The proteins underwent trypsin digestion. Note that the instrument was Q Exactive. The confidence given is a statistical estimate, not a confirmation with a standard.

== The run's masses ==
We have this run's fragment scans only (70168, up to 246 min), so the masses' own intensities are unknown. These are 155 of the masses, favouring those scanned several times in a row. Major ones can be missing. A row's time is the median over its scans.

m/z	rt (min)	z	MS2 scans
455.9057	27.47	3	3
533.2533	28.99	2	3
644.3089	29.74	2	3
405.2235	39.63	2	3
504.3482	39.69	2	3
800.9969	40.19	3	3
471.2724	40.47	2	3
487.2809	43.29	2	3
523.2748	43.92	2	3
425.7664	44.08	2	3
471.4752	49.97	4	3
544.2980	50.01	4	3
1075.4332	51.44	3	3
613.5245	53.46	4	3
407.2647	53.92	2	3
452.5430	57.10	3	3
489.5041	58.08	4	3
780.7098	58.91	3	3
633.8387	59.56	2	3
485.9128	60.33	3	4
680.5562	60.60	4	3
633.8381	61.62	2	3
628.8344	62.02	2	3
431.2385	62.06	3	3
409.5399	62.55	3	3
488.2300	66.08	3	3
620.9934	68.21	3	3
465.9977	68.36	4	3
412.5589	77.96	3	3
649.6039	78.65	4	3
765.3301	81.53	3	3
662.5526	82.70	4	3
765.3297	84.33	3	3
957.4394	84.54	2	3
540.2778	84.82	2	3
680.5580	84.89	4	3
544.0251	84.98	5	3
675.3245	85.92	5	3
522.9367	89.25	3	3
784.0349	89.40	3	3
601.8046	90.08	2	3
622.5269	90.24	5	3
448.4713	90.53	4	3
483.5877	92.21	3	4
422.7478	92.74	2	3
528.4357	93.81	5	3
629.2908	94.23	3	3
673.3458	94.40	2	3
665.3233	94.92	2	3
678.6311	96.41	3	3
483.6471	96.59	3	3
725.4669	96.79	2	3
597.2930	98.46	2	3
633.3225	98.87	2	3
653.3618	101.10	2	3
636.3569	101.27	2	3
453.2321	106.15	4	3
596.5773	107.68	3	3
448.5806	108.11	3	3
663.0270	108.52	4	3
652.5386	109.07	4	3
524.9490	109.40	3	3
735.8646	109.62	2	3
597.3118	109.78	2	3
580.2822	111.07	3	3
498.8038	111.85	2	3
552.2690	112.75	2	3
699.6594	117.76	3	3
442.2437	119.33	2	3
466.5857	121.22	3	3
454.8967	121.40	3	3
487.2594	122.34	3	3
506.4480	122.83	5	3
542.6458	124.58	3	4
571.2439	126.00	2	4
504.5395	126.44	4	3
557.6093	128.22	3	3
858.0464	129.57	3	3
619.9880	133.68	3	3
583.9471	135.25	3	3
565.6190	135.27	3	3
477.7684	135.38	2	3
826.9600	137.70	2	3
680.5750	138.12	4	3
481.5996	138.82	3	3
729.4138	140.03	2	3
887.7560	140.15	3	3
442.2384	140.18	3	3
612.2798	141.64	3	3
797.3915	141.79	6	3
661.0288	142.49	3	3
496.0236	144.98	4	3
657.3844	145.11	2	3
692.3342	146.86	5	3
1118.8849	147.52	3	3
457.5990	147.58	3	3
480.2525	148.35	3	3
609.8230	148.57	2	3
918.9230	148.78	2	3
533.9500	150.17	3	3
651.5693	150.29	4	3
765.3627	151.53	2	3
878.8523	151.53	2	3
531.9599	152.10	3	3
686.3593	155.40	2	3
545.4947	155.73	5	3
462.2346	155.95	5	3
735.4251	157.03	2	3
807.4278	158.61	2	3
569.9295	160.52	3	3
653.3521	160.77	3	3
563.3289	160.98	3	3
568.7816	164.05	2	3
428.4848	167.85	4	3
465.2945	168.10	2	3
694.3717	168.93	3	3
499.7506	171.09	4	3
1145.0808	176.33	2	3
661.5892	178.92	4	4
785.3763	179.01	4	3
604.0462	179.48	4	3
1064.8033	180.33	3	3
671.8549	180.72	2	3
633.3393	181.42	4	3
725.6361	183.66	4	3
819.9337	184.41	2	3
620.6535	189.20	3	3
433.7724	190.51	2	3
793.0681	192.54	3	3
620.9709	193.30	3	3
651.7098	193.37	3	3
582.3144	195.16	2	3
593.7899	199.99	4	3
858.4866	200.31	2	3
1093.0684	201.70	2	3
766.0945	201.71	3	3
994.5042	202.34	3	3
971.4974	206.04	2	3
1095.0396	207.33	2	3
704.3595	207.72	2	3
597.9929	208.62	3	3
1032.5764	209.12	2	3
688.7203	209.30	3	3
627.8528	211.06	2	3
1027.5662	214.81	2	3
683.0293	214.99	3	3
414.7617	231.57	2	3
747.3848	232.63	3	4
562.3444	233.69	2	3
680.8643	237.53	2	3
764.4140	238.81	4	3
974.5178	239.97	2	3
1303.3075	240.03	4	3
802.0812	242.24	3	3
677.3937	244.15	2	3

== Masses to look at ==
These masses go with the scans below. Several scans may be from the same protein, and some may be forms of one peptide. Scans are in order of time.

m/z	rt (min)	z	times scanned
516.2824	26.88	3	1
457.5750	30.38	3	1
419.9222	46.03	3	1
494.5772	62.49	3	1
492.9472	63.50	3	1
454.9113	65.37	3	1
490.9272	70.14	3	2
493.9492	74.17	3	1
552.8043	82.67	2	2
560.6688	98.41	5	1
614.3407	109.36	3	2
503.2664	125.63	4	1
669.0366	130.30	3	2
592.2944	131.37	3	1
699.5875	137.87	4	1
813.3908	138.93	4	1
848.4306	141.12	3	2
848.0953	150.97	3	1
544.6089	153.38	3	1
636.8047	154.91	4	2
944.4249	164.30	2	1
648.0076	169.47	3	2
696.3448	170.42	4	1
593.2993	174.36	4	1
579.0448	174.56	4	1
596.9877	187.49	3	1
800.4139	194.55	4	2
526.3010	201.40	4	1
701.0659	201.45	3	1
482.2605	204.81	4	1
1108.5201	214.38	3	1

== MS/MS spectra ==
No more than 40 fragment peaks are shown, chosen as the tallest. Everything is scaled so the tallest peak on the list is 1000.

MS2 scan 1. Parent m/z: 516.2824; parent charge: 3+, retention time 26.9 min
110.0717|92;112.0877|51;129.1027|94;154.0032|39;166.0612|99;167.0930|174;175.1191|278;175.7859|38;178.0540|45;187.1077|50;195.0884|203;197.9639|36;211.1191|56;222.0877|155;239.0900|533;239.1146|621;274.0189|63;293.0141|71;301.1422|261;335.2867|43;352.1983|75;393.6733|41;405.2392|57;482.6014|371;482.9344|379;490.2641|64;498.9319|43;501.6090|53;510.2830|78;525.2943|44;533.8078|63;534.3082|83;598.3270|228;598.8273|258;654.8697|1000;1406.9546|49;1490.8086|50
Peptide candidates:
#1 THLEKEITTYRR	0.90
Marked peaks:
654.87 → y10 2+
239.11 → b2
482.93 → y11 3+ isotope
482.60 → y11 3+
175.12 → y1
598.83 → y9 2+ isotope
598.33 → y9 2+
110.07 → Imm-H
534.31 → y8 2+ isotope
510.28 → prec-H2O 3+
352.20 → b3
533.81 → y8 2+
405.24 → y6 2+
211.12 → a2
112.09 → Imm-R-NH3
525.29 → y8-NH3 2+

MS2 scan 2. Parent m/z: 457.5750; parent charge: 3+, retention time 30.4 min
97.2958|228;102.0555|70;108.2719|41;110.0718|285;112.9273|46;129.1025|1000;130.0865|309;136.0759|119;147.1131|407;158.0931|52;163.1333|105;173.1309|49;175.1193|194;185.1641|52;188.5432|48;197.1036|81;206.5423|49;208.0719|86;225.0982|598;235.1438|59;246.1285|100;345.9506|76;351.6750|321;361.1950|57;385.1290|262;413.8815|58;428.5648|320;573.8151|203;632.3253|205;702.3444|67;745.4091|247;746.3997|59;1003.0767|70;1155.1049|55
Peptide candidates:
#1 SHC[Carbamidomethyl]LKLEENIK	0.99
Marked peaks:
129.10 → y1-H2O
225.10 → b2
147.11 → y1
428.56 → y10 3+
130.09 → y1-NH3
110.07 → Imm-H
385.13 → b3
745.41 → y6
632.33 → y5
573.82 → y9 2+
197.10 → a2
102.06 → Imm-E
361.20 → b6-H2O 2+

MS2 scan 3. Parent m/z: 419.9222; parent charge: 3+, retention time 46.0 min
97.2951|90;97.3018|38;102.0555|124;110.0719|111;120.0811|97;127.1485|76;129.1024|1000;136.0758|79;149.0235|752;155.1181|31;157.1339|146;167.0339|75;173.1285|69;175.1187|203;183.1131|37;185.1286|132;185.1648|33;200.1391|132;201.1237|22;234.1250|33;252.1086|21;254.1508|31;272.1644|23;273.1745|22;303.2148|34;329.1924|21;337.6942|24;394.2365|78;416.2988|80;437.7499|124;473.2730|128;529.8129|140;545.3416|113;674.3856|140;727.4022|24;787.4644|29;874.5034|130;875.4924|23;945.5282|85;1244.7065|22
Peptide candidates:
#1 AKLASLEELKR	0.99
Marked peaks:
175.12 → y1
674.39 → y5
529.81 → y9 2+
200.14 → b2
874.50 → y7
473.27 → y8 2+
102.06 → Imm-E
437.75 → y7 2+
545.34 → y4
945.53 → y8
416.30 → y3
394.24 → y6 2+
183.11 → b2-NH3
303.21 → y2
787.46 → y6
337.69 → y5 2+
273.17 → y4 2+

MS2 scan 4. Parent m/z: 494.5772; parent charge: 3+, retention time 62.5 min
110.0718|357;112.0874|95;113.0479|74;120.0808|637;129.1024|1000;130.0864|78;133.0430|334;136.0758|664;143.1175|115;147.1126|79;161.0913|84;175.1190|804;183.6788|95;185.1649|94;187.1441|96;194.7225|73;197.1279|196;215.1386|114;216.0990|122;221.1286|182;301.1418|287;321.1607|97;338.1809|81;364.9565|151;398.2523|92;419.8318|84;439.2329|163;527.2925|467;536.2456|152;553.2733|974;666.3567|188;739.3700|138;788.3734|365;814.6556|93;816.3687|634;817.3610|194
Peptide candidates:
#1 [Carbamidomethyl]-ARLEC[Carbamidomethyl]EINTYR	0.65
#2 another sequence or form	0.35
Marked peaks:
553.27 → y4
175.12 → y1
136.08 → Imm-Y
816.37 → b6
527.29 → b4
788.37 → a6
133.04 → Imm-C(cam)
666.36 → y5
439.23 → y3
536.25 → y4-NH3
216.10 → int NT
321.16 → y2-NH3
112.09 → Imm-R-NH3
398.25 → b3
338.18 → y2

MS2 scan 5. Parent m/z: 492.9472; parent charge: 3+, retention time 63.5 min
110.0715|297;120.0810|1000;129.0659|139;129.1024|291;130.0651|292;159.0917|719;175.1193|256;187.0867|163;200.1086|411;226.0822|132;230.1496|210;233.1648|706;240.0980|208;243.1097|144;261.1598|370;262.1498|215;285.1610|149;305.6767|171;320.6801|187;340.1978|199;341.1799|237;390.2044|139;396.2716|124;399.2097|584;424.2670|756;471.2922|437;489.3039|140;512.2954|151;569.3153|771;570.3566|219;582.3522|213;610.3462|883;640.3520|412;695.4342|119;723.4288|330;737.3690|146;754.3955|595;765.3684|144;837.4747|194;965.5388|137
Peptide candidates:
#1 RPAVWLNAGIHSR	0.90
Marked peaks:
610.35 → b5
569.32 → y5
424.27 → b4
159.09 → Imm-W
754.40 → y7
399.21 → y3
640.35 → y6
200.11 → y3 2+
723.43 → b6
110.07 → Imm-H
175.12 → y1
262.15 → y2
582.35 → a5
837.47 → b7
320.68 → y6 2+
305.68 → b5 2+
512.30 → y4
285.16 → y5 2+
737.37 → y7-NH3
243.11 → int NAG
129.07 → int AG
965.54 → b9
396.27 → a4
695.43 → a6

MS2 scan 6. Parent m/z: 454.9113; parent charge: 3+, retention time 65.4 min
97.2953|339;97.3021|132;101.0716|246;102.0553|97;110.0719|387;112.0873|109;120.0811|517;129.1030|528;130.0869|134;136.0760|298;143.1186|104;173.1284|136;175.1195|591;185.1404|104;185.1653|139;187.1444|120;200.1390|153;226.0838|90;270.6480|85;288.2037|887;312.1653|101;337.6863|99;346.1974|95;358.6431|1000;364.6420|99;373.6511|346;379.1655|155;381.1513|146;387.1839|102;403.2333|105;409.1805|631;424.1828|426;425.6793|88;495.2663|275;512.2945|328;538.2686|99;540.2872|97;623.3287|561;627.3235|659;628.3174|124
Peptide candidates:
#1 [Gln->pyro-Glu]-QRLNQISHDIR	0.99
Marked peaks:
288.20 → y2
627.32 → y5
175.12 → y1
623.33 → b5
110.07 → Imm-H
512.29 → int RLNQ
495.27 → b4
101.07 → Imm-Q
112.09 → Imm-R-NH3
403.23 → y3
312.17 → b5 2+
538.27 → b9 2+
540.29 → y4
270.65 → y4 2+

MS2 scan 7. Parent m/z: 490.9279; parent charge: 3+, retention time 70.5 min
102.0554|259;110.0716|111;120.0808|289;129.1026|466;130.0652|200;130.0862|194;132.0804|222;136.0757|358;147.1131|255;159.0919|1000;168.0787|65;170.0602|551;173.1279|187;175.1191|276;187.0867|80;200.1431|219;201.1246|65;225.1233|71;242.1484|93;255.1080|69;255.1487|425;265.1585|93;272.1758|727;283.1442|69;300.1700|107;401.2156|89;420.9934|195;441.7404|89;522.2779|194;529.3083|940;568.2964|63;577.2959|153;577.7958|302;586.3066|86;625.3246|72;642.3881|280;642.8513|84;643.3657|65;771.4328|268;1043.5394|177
Peptide candidates:
#1 WLQGSQELPREK	0.99
Marked peaks:
159.09 → Imm-W
529.31 → y4
272.18 → a2
129.10 → y1-H2O
577.80 → y10-NH3 2+
642.39 → y5
771.43 → y6
102.06 → Imm-E
147.11 → y1
522.28 → y9 2+
130.09 → y1-NH3
1043.54 → y9
577.30 → y10-H2O 2+
300.17 → b2
265.16 → y4 2+
242.15 → int LQ
441.74 → y7-NH3 2+
586.31 → y10 2+
642.85 → y11 2+

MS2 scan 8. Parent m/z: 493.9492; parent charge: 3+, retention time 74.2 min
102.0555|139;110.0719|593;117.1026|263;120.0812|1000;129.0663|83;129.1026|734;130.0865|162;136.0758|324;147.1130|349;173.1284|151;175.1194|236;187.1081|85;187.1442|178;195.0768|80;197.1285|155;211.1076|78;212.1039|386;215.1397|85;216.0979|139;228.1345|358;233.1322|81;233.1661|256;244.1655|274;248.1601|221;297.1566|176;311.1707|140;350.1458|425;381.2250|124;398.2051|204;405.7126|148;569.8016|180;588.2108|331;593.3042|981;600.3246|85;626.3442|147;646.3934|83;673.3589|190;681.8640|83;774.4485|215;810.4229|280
Peptide candidates:
#1 YKILQQIPDHPK	0.99
Marked peaks:
593.30 → y5
129.10 → y1-H2O
110.07 → Imm-H
350.15 → int PDH
147.11 → y1
136.08 → Imm-Y
244.17 → y2
774.45 → b6
297.16 → y5 2+
130.09 → y1-NH3
381.23 → y3
646.39 → b5

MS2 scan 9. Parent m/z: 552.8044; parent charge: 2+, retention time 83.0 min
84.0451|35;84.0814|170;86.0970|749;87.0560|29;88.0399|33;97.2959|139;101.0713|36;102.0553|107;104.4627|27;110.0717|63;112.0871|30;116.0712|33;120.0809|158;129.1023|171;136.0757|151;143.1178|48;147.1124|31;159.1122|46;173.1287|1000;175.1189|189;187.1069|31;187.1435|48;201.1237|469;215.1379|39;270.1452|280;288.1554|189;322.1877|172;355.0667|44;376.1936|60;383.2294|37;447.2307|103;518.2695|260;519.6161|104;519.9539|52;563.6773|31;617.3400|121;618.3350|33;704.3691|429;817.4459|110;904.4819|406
Peptide candidates:
#1 SISISVAAGGSR	0.99
Marked peaks:
173.13 → a2
86.10 → Imm-L/I
201.12 → b2
704.37 → y8
904.48 → y10
270.15 → b3-H2O
518.27 → y6
175.12 → y1
288.16 → b3
617.34 → y7
817.45 → y9
447.23 → y5
376.19 → y4
159.11 → int SV-CO
383.23 → b4-H2O
187.11 → int SV
112.09 → Imm-R-NH3

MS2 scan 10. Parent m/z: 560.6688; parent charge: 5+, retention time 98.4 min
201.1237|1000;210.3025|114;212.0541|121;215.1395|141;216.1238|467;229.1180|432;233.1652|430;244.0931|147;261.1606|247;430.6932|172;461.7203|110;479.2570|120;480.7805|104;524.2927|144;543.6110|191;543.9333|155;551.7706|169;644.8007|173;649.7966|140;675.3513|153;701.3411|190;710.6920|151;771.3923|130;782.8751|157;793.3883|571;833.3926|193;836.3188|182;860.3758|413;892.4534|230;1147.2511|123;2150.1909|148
Peptide candidates:
#1 AISSNM[Oxidation]REDITYLYKHPEGSDAER as its M+1 isotope	0.60
#2 another sequence or form	0.40
Marked peaks:
860.38 → y8
833.39 → y14 2+
701.34 → y12 2+
644.80 → y11 2+
430.69 → y8 2+
782.88 → y13 2+

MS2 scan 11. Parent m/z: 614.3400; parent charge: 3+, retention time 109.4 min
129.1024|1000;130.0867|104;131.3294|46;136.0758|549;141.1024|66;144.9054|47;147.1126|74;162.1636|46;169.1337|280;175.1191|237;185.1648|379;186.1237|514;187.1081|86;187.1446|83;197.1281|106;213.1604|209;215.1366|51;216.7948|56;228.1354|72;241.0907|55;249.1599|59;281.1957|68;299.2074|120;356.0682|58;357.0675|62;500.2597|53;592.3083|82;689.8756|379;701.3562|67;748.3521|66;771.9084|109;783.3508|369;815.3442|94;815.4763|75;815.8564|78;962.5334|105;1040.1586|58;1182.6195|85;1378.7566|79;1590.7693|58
Peptide candidates:
#1 GKIYPVGYFTKENPVK as its M+1 isotope	0.90
Marked peaks:
129.10 → y1-H2O
136.08 → Imm-Y
186.12 → b2
689.88 → y12 2+
299.21 → b3
962.53 → y8
130.09 → y1-NH3
1182.62 → y10
1378.76 → y12
815.48 → y7
147.11 → y1
281.20 → b3-H2O
141.10 → b3-H2O 2+

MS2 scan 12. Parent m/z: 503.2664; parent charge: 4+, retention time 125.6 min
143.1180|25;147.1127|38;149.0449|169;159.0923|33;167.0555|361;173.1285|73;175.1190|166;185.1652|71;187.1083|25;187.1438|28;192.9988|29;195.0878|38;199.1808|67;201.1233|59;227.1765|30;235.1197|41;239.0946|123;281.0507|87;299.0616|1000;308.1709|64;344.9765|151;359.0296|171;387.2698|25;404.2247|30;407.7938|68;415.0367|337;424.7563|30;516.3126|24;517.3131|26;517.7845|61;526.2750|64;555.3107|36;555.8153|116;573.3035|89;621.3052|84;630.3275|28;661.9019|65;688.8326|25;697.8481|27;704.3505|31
Peptide candidates:
#1 LGHPDTLNQGEFK[Carbamidomethyl]ELVR	0.35
#2 another sequence or form	0.65
Marked peaks:
175.12 → y1
573.30 → y9-NH3 2+
621.31 → b6
308.17 → b3
517.78 → y8 2+
424.76 → y6 2+
630.33 → y10-NH3 2+
143.12 → a2
387.27 → y3
516.31 → y4

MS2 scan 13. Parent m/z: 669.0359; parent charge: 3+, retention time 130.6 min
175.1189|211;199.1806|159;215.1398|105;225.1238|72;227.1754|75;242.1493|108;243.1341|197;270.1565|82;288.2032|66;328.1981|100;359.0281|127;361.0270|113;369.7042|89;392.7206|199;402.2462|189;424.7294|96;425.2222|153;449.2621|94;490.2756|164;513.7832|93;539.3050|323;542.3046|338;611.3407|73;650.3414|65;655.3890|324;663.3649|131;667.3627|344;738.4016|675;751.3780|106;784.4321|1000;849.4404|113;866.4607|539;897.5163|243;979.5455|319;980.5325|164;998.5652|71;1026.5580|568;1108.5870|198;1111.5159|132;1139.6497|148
Peptide candidates:
#1 RTVNALEIELQAQHNLR	0.99
Marked peaks:
784.43 → b7
738.40 → y6
1026.56 → b9
866.46 → y7
667.36 → y5
542.30 → b5
655.39 → b6
539.31 → y4
979.55 → y8
897.52 → b8
175.12 → y1
392.72 → b7 2+
1108.59 → y9
243.13 → int LE
402.25 → y3
490.28 → y8 2+
425.22 → y7-NH3 2+
1139.65 → b10
663.36 → prec-NH3 3+
849.44 → y7-NH3
242.15 → int LQ
215.14 → int LE-CO
328.20 → b6 2+
449.26 → b8 2+
513.78 → b9 2+
369.70 → y6 2+
270.16 → y4 2+
611.34 → y10 2+
225.12 → int LE-H2O
998.57 → a9
288.20 → y2
650.34 → y5-NH3

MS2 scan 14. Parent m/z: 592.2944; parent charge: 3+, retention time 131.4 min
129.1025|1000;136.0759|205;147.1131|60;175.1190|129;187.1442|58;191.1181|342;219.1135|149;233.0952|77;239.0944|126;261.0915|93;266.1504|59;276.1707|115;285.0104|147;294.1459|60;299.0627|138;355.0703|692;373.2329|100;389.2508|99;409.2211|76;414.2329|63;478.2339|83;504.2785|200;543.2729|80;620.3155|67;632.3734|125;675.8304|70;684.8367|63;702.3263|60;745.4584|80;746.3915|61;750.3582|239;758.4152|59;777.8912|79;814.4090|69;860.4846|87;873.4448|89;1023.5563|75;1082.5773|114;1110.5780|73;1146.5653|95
Peptide candidates:
#1 FKMEESYDLKDTLR	0.99
Marked peaks:
750.36 → y12 2+
136.08 → Imm-Y
504.28 → y4
175.12 → y1
632.37 → y5
276.17 → b2
373.23 → y6 2+
389.25 → y3
860.48 → y7
543.27 → y13 3+
745.46 → y6
1023.56 → y8
1110.58 → y9
675.83 → y11-H2O 2+
814.41 → y13 2+
620.32 → y10 2+
684.84 → y11 2+

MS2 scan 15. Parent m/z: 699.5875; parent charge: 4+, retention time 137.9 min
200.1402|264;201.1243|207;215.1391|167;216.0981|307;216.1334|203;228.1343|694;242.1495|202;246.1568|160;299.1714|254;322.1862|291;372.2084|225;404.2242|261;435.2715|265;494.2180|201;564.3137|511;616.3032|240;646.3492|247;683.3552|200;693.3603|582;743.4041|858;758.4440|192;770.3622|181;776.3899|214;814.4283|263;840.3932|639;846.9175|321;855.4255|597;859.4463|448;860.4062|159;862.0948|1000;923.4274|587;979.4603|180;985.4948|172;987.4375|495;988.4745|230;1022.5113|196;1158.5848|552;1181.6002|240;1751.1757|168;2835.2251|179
Peptide candidates:
#1 NLVHSGATKGEISATQDVM[Oxidation]M[Oxidation]EEIFR	0.90
Marked peaks:
228.13 → b2
840.39 → y6
855.43 → b17 2+
923.43 → y7-CH4SO
693.36 → y5
564.31 → y4
846.92 → b17-NH3 2+
216.10 → int SGA
322.19 → y2
435.27 → y3
200.14 → a2
776.39 → y6-CH4SO
494.22 → y7 2+
683.36 → b14 2+

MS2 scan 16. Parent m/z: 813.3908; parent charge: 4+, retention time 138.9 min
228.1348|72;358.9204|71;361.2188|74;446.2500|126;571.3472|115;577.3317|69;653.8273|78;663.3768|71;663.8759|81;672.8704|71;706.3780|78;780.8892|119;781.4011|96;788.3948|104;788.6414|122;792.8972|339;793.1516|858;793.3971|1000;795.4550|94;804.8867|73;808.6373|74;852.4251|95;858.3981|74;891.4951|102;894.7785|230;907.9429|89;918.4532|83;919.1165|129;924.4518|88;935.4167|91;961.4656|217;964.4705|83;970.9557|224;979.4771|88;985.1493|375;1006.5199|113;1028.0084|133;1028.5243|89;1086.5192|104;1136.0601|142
Peptide candidates:
#1 KTQTVC[Carbamidomethyl]NFTDGALVQHQ[Deamidated]EWDGKESTITR	0.40
#2 KTQTVC[Carbamidomethyl]NFTDGALVQ[Deamidated]HQEWDGKESTITR	0.40
#3 another sequence or form	0.20
Marked peaks for the leading candidate:
961.47 → b8-H2O
446.25 → y8 2+
1006.52 → y9
891.50 → y8
1028.52 → y18 2+
907.94 → y15 2+
979.48 → b8
964.47 → y16 2+
706.38 → y6
858.40 → y14 2+
577.33 → y5

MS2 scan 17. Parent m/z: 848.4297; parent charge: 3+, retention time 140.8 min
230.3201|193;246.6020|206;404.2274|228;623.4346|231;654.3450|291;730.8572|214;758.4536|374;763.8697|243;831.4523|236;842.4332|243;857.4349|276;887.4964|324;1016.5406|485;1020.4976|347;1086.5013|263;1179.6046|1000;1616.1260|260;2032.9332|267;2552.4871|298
Peptide candidates:
#1 SKDEAEALYQTKYQ[Deamidated]ELQITAGR	0.90
Marked peaks:
1179.60 → y10
1016.54 → y9
758.45 → y7
887.50 → y8
404.23 → y4

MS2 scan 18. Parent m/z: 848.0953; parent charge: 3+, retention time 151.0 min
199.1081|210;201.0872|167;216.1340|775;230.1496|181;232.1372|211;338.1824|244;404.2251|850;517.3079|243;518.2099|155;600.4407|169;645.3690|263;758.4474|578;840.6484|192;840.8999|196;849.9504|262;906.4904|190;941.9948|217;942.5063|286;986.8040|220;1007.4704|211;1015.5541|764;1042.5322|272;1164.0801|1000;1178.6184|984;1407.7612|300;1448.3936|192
Relative to scan 17, the neutral mass is about 1.00 Da lighter. Shared peaks include scan 17's y4 and y7. Shifted by that mass: scan 17's y9 to 1015.55, y10 to 1178.62.
Peptide candidates:
#1 SKDEAEALYQTKYQELQITAGR	0.99
Marked peaks:
1164.08 → y20 2+
1178.62 → y10
404.23 → y4
216.13 → b2
1015.55 → y9
758.45 → y7
1407.76 → y12
645.37 → y6
849.95 → y14 2+
517.31 → y5
941.99 → y16 2+
1007.47 → b9
232.14 → y2
199.11 → b2-NH3
906.49 → y15 2+
230.15 → int TK
201.09 → int EA

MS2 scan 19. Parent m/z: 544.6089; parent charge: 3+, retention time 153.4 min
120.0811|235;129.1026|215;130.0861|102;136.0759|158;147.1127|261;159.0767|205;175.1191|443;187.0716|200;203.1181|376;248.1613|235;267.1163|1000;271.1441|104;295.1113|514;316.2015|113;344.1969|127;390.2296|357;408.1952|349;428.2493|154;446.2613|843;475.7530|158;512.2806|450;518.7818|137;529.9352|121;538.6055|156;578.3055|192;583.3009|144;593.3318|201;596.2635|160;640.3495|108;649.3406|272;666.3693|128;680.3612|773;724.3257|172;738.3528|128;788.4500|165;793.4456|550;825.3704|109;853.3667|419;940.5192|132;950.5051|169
Peptide candidates:
#1 KDHVDELEPERHK	0.10
#2 RYM[Oxidation]RSELTAFWR	0.10
#3 M[Oxidation]IFSSPACLTASFLK	0.10
#4 another sequence or form	0.70
Marked peaks for the leading candidate:
649.34 → y5-NH3
147.11 → y1
129.10 → y1-H2O
724.33 → b6
538.61 → prec-H2O 3+
666.37 → y5
130.09 → y1-NH3

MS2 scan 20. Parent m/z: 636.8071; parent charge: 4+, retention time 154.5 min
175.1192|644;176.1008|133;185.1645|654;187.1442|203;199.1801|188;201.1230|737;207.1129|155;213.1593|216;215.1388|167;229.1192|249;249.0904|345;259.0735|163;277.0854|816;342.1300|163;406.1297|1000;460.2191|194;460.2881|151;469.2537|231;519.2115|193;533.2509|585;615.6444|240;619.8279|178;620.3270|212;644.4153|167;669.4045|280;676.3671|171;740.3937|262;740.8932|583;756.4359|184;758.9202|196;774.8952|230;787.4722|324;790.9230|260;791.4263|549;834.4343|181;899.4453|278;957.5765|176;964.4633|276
Peptide candidates:
#1 M[Oxidation]EEIVEGC[Carbamidomethyl]TGALHILARDPM[Oxidation]NR	0.90
Marked peaks:
406.13 → b3
277.09 → b2
201.12 → int VE-CO
185.16 → int IV-CO
175.12 → y1
533.25 → y4
249.09 → a2
899.45 → y16 2+
740.39 → y13 2+
790.92 → y14 2+
229.12 → int VE
469.25 → y4-CH4SO
213.16 → int IV
620.33 → y10 2+ isotope
758.92 → y14-CH4SO 2+
519.21 → b4
619.83 → y10 2+
676.37 → y11 2+
259.07 → b2-H2O
342.13 → b3-CH4SO

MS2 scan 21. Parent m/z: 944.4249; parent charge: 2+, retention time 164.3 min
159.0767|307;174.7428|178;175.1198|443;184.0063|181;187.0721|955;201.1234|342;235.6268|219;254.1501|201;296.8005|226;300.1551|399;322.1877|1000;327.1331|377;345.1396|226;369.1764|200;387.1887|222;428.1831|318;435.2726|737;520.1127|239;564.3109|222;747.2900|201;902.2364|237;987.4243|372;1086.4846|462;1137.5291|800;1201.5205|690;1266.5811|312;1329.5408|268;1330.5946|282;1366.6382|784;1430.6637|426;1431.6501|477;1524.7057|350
Against scan 15, the neutral mass is about 907.49 Da lighter. Recurring here: that scan's y2, y3 and y4.
Peptide candidates:
#1 GEISATQDVM[Oxidation]M[Oxidation]EEIFR	0.99
Marked peaks:
322.19 → y2
187.07 → b2
1137.53 → y9-CH4SO
1366.64 → y11-CH4SO
435.27 → y3
1201.52 → y9
1086.48 → y8
175.12 → y1
300.16 → b3
987.42 → y7
1524.71 → y13-CH4SO
201.12 → int IS
159.08 → a2
345.14 → int TQD
564.31 → y4
387.19 → b4
369.18 → b4-H2O

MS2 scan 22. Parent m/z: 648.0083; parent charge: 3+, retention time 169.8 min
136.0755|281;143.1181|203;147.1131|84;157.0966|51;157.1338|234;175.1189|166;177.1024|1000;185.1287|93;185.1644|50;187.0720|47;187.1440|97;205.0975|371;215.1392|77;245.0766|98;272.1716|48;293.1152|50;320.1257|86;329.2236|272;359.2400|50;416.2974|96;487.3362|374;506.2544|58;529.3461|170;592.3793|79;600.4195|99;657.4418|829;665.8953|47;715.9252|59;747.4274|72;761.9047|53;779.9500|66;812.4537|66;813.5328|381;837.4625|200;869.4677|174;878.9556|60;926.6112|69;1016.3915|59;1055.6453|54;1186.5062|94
Peptide candidates:
#1 GFDEYM[Oxidation]KELGVGIALRK	0.99
Marked peaks:
177.10 → a2
657.44 → y6
813.53 → y8
487.34 → y4
205.10 → b2
136.08 → Imm-Y
329.22 → y6 2+
157.13 → int IA-CO
837.46 → y15-CH4SO 2+
869.47 → y15 2+
600.42 → y5
245.08 → int DE
416.30 → y3
1186.51 → b10
185.13 → int IA
320.13 → b3
147.11 → y1
592.38 → y11 2+
747.43 → y13 2+
926.61 → y9
1016.39 → b8
1055.65 → y10
157.10 → int GV
293.12 → int EY
665.90 → y12 2+

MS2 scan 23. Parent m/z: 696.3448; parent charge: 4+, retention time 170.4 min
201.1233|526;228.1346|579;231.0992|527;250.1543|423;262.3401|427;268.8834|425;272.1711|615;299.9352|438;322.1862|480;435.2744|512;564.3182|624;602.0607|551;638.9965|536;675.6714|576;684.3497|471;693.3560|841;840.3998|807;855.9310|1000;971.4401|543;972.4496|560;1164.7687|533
Peptide candidates:
#1 NLVHSGATKGEISATQDVMM[Oxidation]EEIFR as its M+3 isotope	0.75
#2 N[Deamidated]LVHSGATKGEISATQDVMM[Oxidation]EEIFR as its M+2 isotope	0.05
#3 another sequence or form	0.20
Marked peaks for the leading candidate:
693.36 → y5
840.40 → y6
564.32 → y4
228.13 → b2
972.45 → y7 isotope
971.44 → y7
435.27 → y3
322.19 → y2

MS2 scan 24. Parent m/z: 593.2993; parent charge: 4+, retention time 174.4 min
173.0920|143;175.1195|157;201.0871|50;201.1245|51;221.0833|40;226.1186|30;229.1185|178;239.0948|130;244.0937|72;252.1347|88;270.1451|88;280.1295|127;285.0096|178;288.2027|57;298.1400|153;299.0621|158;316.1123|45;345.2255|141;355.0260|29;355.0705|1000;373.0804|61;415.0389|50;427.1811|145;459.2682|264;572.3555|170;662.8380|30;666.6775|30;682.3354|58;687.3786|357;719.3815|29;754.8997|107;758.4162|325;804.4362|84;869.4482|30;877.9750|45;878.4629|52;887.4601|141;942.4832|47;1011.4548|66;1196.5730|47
Peptide candidates:
#1 ATAENEFVALKK[Carbamidomethyl]DVDC[Carbamidomethyl]AYLR	0.80
#2 ATAENEFVALK[Carbamidomethyl]KDVDC[Carbamidomethyl]AYLR	0.05
Marked peaks for the leading candidate:
175.12 → y1
173.09 → b2
754.90 → y12 2+
804.44 → y13 2+
1011.45 → y8
682.34 → y5
288.20 → y2
942.48 → y15 2+
1196.57 → y9
877.98 → y14 2+
226.12 → b3-H2O
869.45 → y14-NH3 2+
662.84 → y10 2+
666.68 → y16 3+
719.38 → y11 2+

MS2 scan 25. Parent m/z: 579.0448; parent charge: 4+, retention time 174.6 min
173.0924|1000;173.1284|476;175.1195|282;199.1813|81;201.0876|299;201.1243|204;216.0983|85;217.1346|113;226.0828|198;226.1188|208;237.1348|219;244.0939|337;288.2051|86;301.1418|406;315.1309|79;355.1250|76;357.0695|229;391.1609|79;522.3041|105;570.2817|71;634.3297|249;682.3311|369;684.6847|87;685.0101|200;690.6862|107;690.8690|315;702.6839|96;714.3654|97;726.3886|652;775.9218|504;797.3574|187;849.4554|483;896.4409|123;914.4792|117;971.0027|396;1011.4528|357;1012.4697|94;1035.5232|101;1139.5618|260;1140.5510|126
Peptide candidates:
#1 ATAENEFVALKKDVDC[Carbamidomethyl]AYLR	0.99
Marked peaks:
173.09 → b2
726.39 → y12 2+
775.92 → y13 2+
849.46 → y14 2+
971.00 → y16 2+
682.33 → y5
1011.45 → y8
244.09 → int EN
690.87 → y11 2+
201.09 → int AE
175.12 → y1
1139.56 → y9
634.33 → y10 2+
226.12 → b3-H2O
226.08 → int EN-H2O
797.36 → y6
896.44 → y7
690.69 → y17 3+
522.30 → y4
1035.52 → y17 2+
714.37 → y18 3+
288.21 → y2
216.10 → int EN-CO
391.16 → int NEF
315.13 → int AEN
570.28 → y9 2+

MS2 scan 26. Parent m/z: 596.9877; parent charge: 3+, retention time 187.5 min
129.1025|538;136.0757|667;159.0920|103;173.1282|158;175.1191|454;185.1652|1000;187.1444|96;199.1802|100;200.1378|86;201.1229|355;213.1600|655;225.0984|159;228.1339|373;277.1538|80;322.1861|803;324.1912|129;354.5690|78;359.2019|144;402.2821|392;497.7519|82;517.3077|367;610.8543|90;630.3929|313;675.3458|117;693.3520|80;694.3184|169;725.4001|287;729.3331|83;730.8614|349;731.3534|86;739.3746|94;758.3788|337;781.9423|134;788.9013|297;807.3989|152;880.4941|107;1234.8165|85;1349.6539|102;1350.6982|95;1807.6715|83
Peptide candidates:
#1 LVVQIDN[Deamidated]AKLAADDFR	0.50
#2 LVVEIDNAKLAADDFR	0.30
#3 LVVQ[Deamidated]IDNAKLAADDFR	0.05
#4 another sequence or form	0.15
Marked peaks for the leading candidate:
185.17 → a2
322.19 → y2
213.16 → b2
175.12 → y1
228.13 → int VQ
730.86 → y13-NH3 2+
788.90 → y14 2+
694.32 → y6
807.40 → y7
675.35 → y12 2+
1349.65 → y12
739.37 → y13 2+
610.85 → b12-NH3 2+
200.14 → int AK

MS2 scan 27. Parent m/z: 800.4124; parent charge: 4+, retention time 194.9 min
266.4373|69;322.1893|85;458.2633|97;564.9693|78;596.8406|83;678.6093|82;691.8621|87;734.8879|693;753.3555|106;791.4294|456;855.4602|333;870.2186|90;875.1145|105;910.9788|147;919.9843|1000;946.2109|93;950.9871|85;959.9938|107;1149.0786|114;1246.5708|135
Peptide candidates: not identified

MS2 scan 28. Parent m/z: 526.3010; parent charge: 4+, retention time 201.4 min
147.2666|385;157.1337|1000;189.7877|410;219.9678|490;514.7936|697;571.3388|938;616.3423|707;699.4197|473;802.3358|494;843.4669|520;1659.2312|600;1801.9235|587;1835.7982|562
Peptide candidates:
#1 ALNDKFASLIGKVQALEQR as its M+1 isotope	0.60
#2 another sequence or form	0.40
Marked peaks:
157.13 → a2
571.34 → y10 2+
616.34 → y5
514.79 → y9 2+
843.47 → y7

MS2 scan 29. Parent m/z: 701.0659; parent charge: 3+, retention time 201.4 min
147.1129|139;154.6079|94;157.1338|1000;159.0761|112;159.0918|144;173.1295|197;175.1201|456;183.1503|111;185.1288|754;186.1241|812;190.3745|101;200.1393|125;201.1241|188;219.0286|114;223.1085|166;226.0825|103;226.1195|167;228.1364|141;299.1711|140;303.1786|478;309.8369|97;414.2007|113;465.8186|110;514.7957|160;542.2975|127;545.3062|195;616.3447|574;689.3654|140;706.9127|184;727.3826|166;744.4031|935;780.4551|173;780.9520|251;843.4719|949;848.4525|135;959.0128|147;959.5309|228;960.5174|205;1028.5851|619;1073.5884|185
Peptide candidates:
#1 ALNDKFASLIGKVQALEQR	0.99
Marked peaks:
157.13 → a2
843.47 → y7
744.40 → y6
186.12 → int GK
185.13 → b2
1028.59 → y9
616.34 → y5
303.18 → y2
175.12 → y1
780.95 → y14 2+ isotope
960.52 → b9
173.13 → int SL-CO
545.31 → y4
201.12 → int SL
1073.59 → b10
706.91 → y13 2+
780.46 → y14 2+
727.38 → y6-NH3
514.80 → y9 2+
228.14 → int LN
299.17 → b3
689.37 → b6
542.30 → b5
200.14 → int LN-CO
414.20 → b4
159.08 → int AS

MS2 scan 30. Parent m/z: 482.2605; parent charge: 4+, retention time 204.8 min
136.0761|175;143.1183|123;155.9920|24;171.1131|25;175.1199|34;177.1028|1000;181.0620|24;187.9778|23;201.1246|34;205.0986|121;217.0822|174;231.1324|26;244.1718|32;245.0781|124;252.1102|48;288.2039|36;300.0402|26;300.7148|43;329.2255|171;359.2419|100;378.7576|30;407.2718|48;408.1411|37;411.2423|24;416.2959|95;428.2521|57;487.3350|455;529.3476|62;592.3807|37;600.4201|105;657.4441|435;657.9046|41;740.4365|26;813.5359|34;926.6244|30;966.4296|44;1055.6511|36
Against scan 22, this peptide measures about 15.99 Da lighter. Shared peaks include scan 22's y4, y5, y6, y6 2+, y8, y9, y10 and y11 2+. Shifted by that mass, divided by the ion's charge: scan 22's y12 2+ to 657.90.
Peptide candidates:
#1 GFDEYMKELGVGIALRK	0.99
Marked peaks:
177.10 → a2
487.34 → y4
657.44 → y6
136.08 → Imm-Y
217.08 → int DE-CO
329.23 → y6 2+
245.08 → int DE
143.12 → int LG-CO
205.10 → b2
600.42 → y5
416.30 → y3
428.25 → int KELG
407.27 → y8 2+
300.71 → y5 2+
657.90 → y12 2+
592.38 → y11 2+
408.14 → int DEY
1055.65 → y10
813.54 → y8
244.17 → y4 2+
378.76 → y7 2+
926.62 → y9
171.11 → int LG

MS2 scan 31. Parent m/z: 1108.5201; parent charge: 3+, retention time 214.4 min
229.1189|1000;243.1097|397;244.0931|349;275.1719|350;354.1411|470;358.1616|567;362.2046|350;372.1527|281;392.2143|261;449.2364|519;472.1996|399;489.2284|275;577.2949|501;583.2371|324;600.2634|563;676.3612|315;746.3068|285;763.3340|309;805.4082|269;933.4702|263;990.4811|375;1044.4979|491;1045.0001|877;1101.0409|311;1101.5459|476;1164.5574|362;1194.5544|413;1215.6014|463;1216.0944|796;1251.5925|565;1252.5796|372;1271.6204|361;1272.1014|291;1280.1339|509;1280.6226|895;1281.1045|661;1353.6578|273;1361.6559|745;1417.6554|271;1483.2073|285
Peptide candidates:
#1 DSC[Carbamidomethyl]QGDSGGPVVC[Carbamidomethyl]SGKLQGIVSWGSGC[Carbamidomethyl]AQKNK	0.25
#2 VFTVHPNLC[Carbamidomethyl]FHYSWVAEDHQGAQHTANR as its M+2 isotope	0.05
#3 another sequence or form	0.70
Marked peaks for the leading candidate:
805.41 → y7

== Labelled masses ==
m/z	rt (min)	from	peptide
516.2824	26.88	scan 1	THLEKEITTYRR
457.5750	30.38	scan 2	SHC[Carbamidomethyl]LKLEENIK
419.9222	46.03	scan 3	AKLASLEELKR
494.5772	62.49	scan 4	[Carbamidomethyl]-ARLEC[Carbamidomethyl]EINTYR (uncertain)
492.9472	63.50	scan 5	RPAVWLNAGIHSR
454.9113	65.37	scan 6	[Gln->pyro-Glu]-QRLNQISHDIR
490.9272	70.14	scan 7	WLQGSQELPREK
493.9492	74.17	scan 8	YKILQQIPDHPK
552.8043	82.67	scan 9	SISISVAAGGSR
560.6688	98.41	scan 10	AISSNM[Oxidation]REDITYLYKHPEGSDAER as its M+1 isotope (uncertain)
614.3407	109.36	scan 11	GKIYPVGYFTKENPVK as its M+1 isotope
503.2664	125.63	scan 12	LGHPDTLNQGEFK[Carbamidomethyl]ELVR (only a guess)
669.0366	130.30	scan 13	RTVNALEIELQAQHNLR
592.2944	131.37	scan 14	FKMEESYDLKDTLR
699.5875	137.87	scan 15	NLVHSGATKGEISATQDVM[Oxidation]M[Oxidation]EEIFR
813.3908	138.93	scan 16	KTQTVC[Carbamidomethyl]NFTDGALVQHQ[Deamidated]EWDGKESTITR (only a guess)
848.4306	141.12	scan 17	SKDEAEALYQTKYQ[Deamidated]ELQITAGR
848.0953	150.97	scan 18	SKDEAEALYQTKYQELQITAGR
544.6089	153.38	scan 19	KDHVDELEPERHK (only a guess)
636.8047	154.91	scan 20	M[Oxidation]EEIVEGC[Carbamidomethyl]TGALHILARDPM[Oxidation]NR
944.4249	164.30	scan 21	GEISATQDVM[Oxidation]M[Oxidation]EEIFR
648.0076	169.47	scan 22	GFDEYM[Oxidation]KELGVGIALRK
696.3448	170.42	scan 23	NLVHSGATKGEISATQDVMM[Oxidation]EEIFR as its M+3 isotope (uncertain)
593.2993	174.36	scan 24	ATAENEFVALKK[Carbamidomethyl]DVDC[Carbamidomethyl]AYLR (site uncertain)
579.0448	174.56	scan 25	ATAENEFVALKKDVDC[Carbamidomethyl]AYLR
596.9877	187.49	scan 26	LVVQIDN[Deamidated]AKLAADDFR (uncertain)
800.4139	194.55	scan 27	unassigned
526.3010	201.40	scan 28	ALNDKFASLIGKVQALEQR as its M+1 isotope (uncertain)
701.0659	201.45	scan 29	ALNDKFASLIGKVQALEQR
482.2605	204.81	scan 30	GFDEYMKELGVGIALRK
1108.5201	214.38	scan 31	DSC[Carbamidomethyl]QGDSGGPVVC[Carbamidomethyl]SGKLQGIVSWGSGC[Carbamidomethyl]AQKNK (only a guess)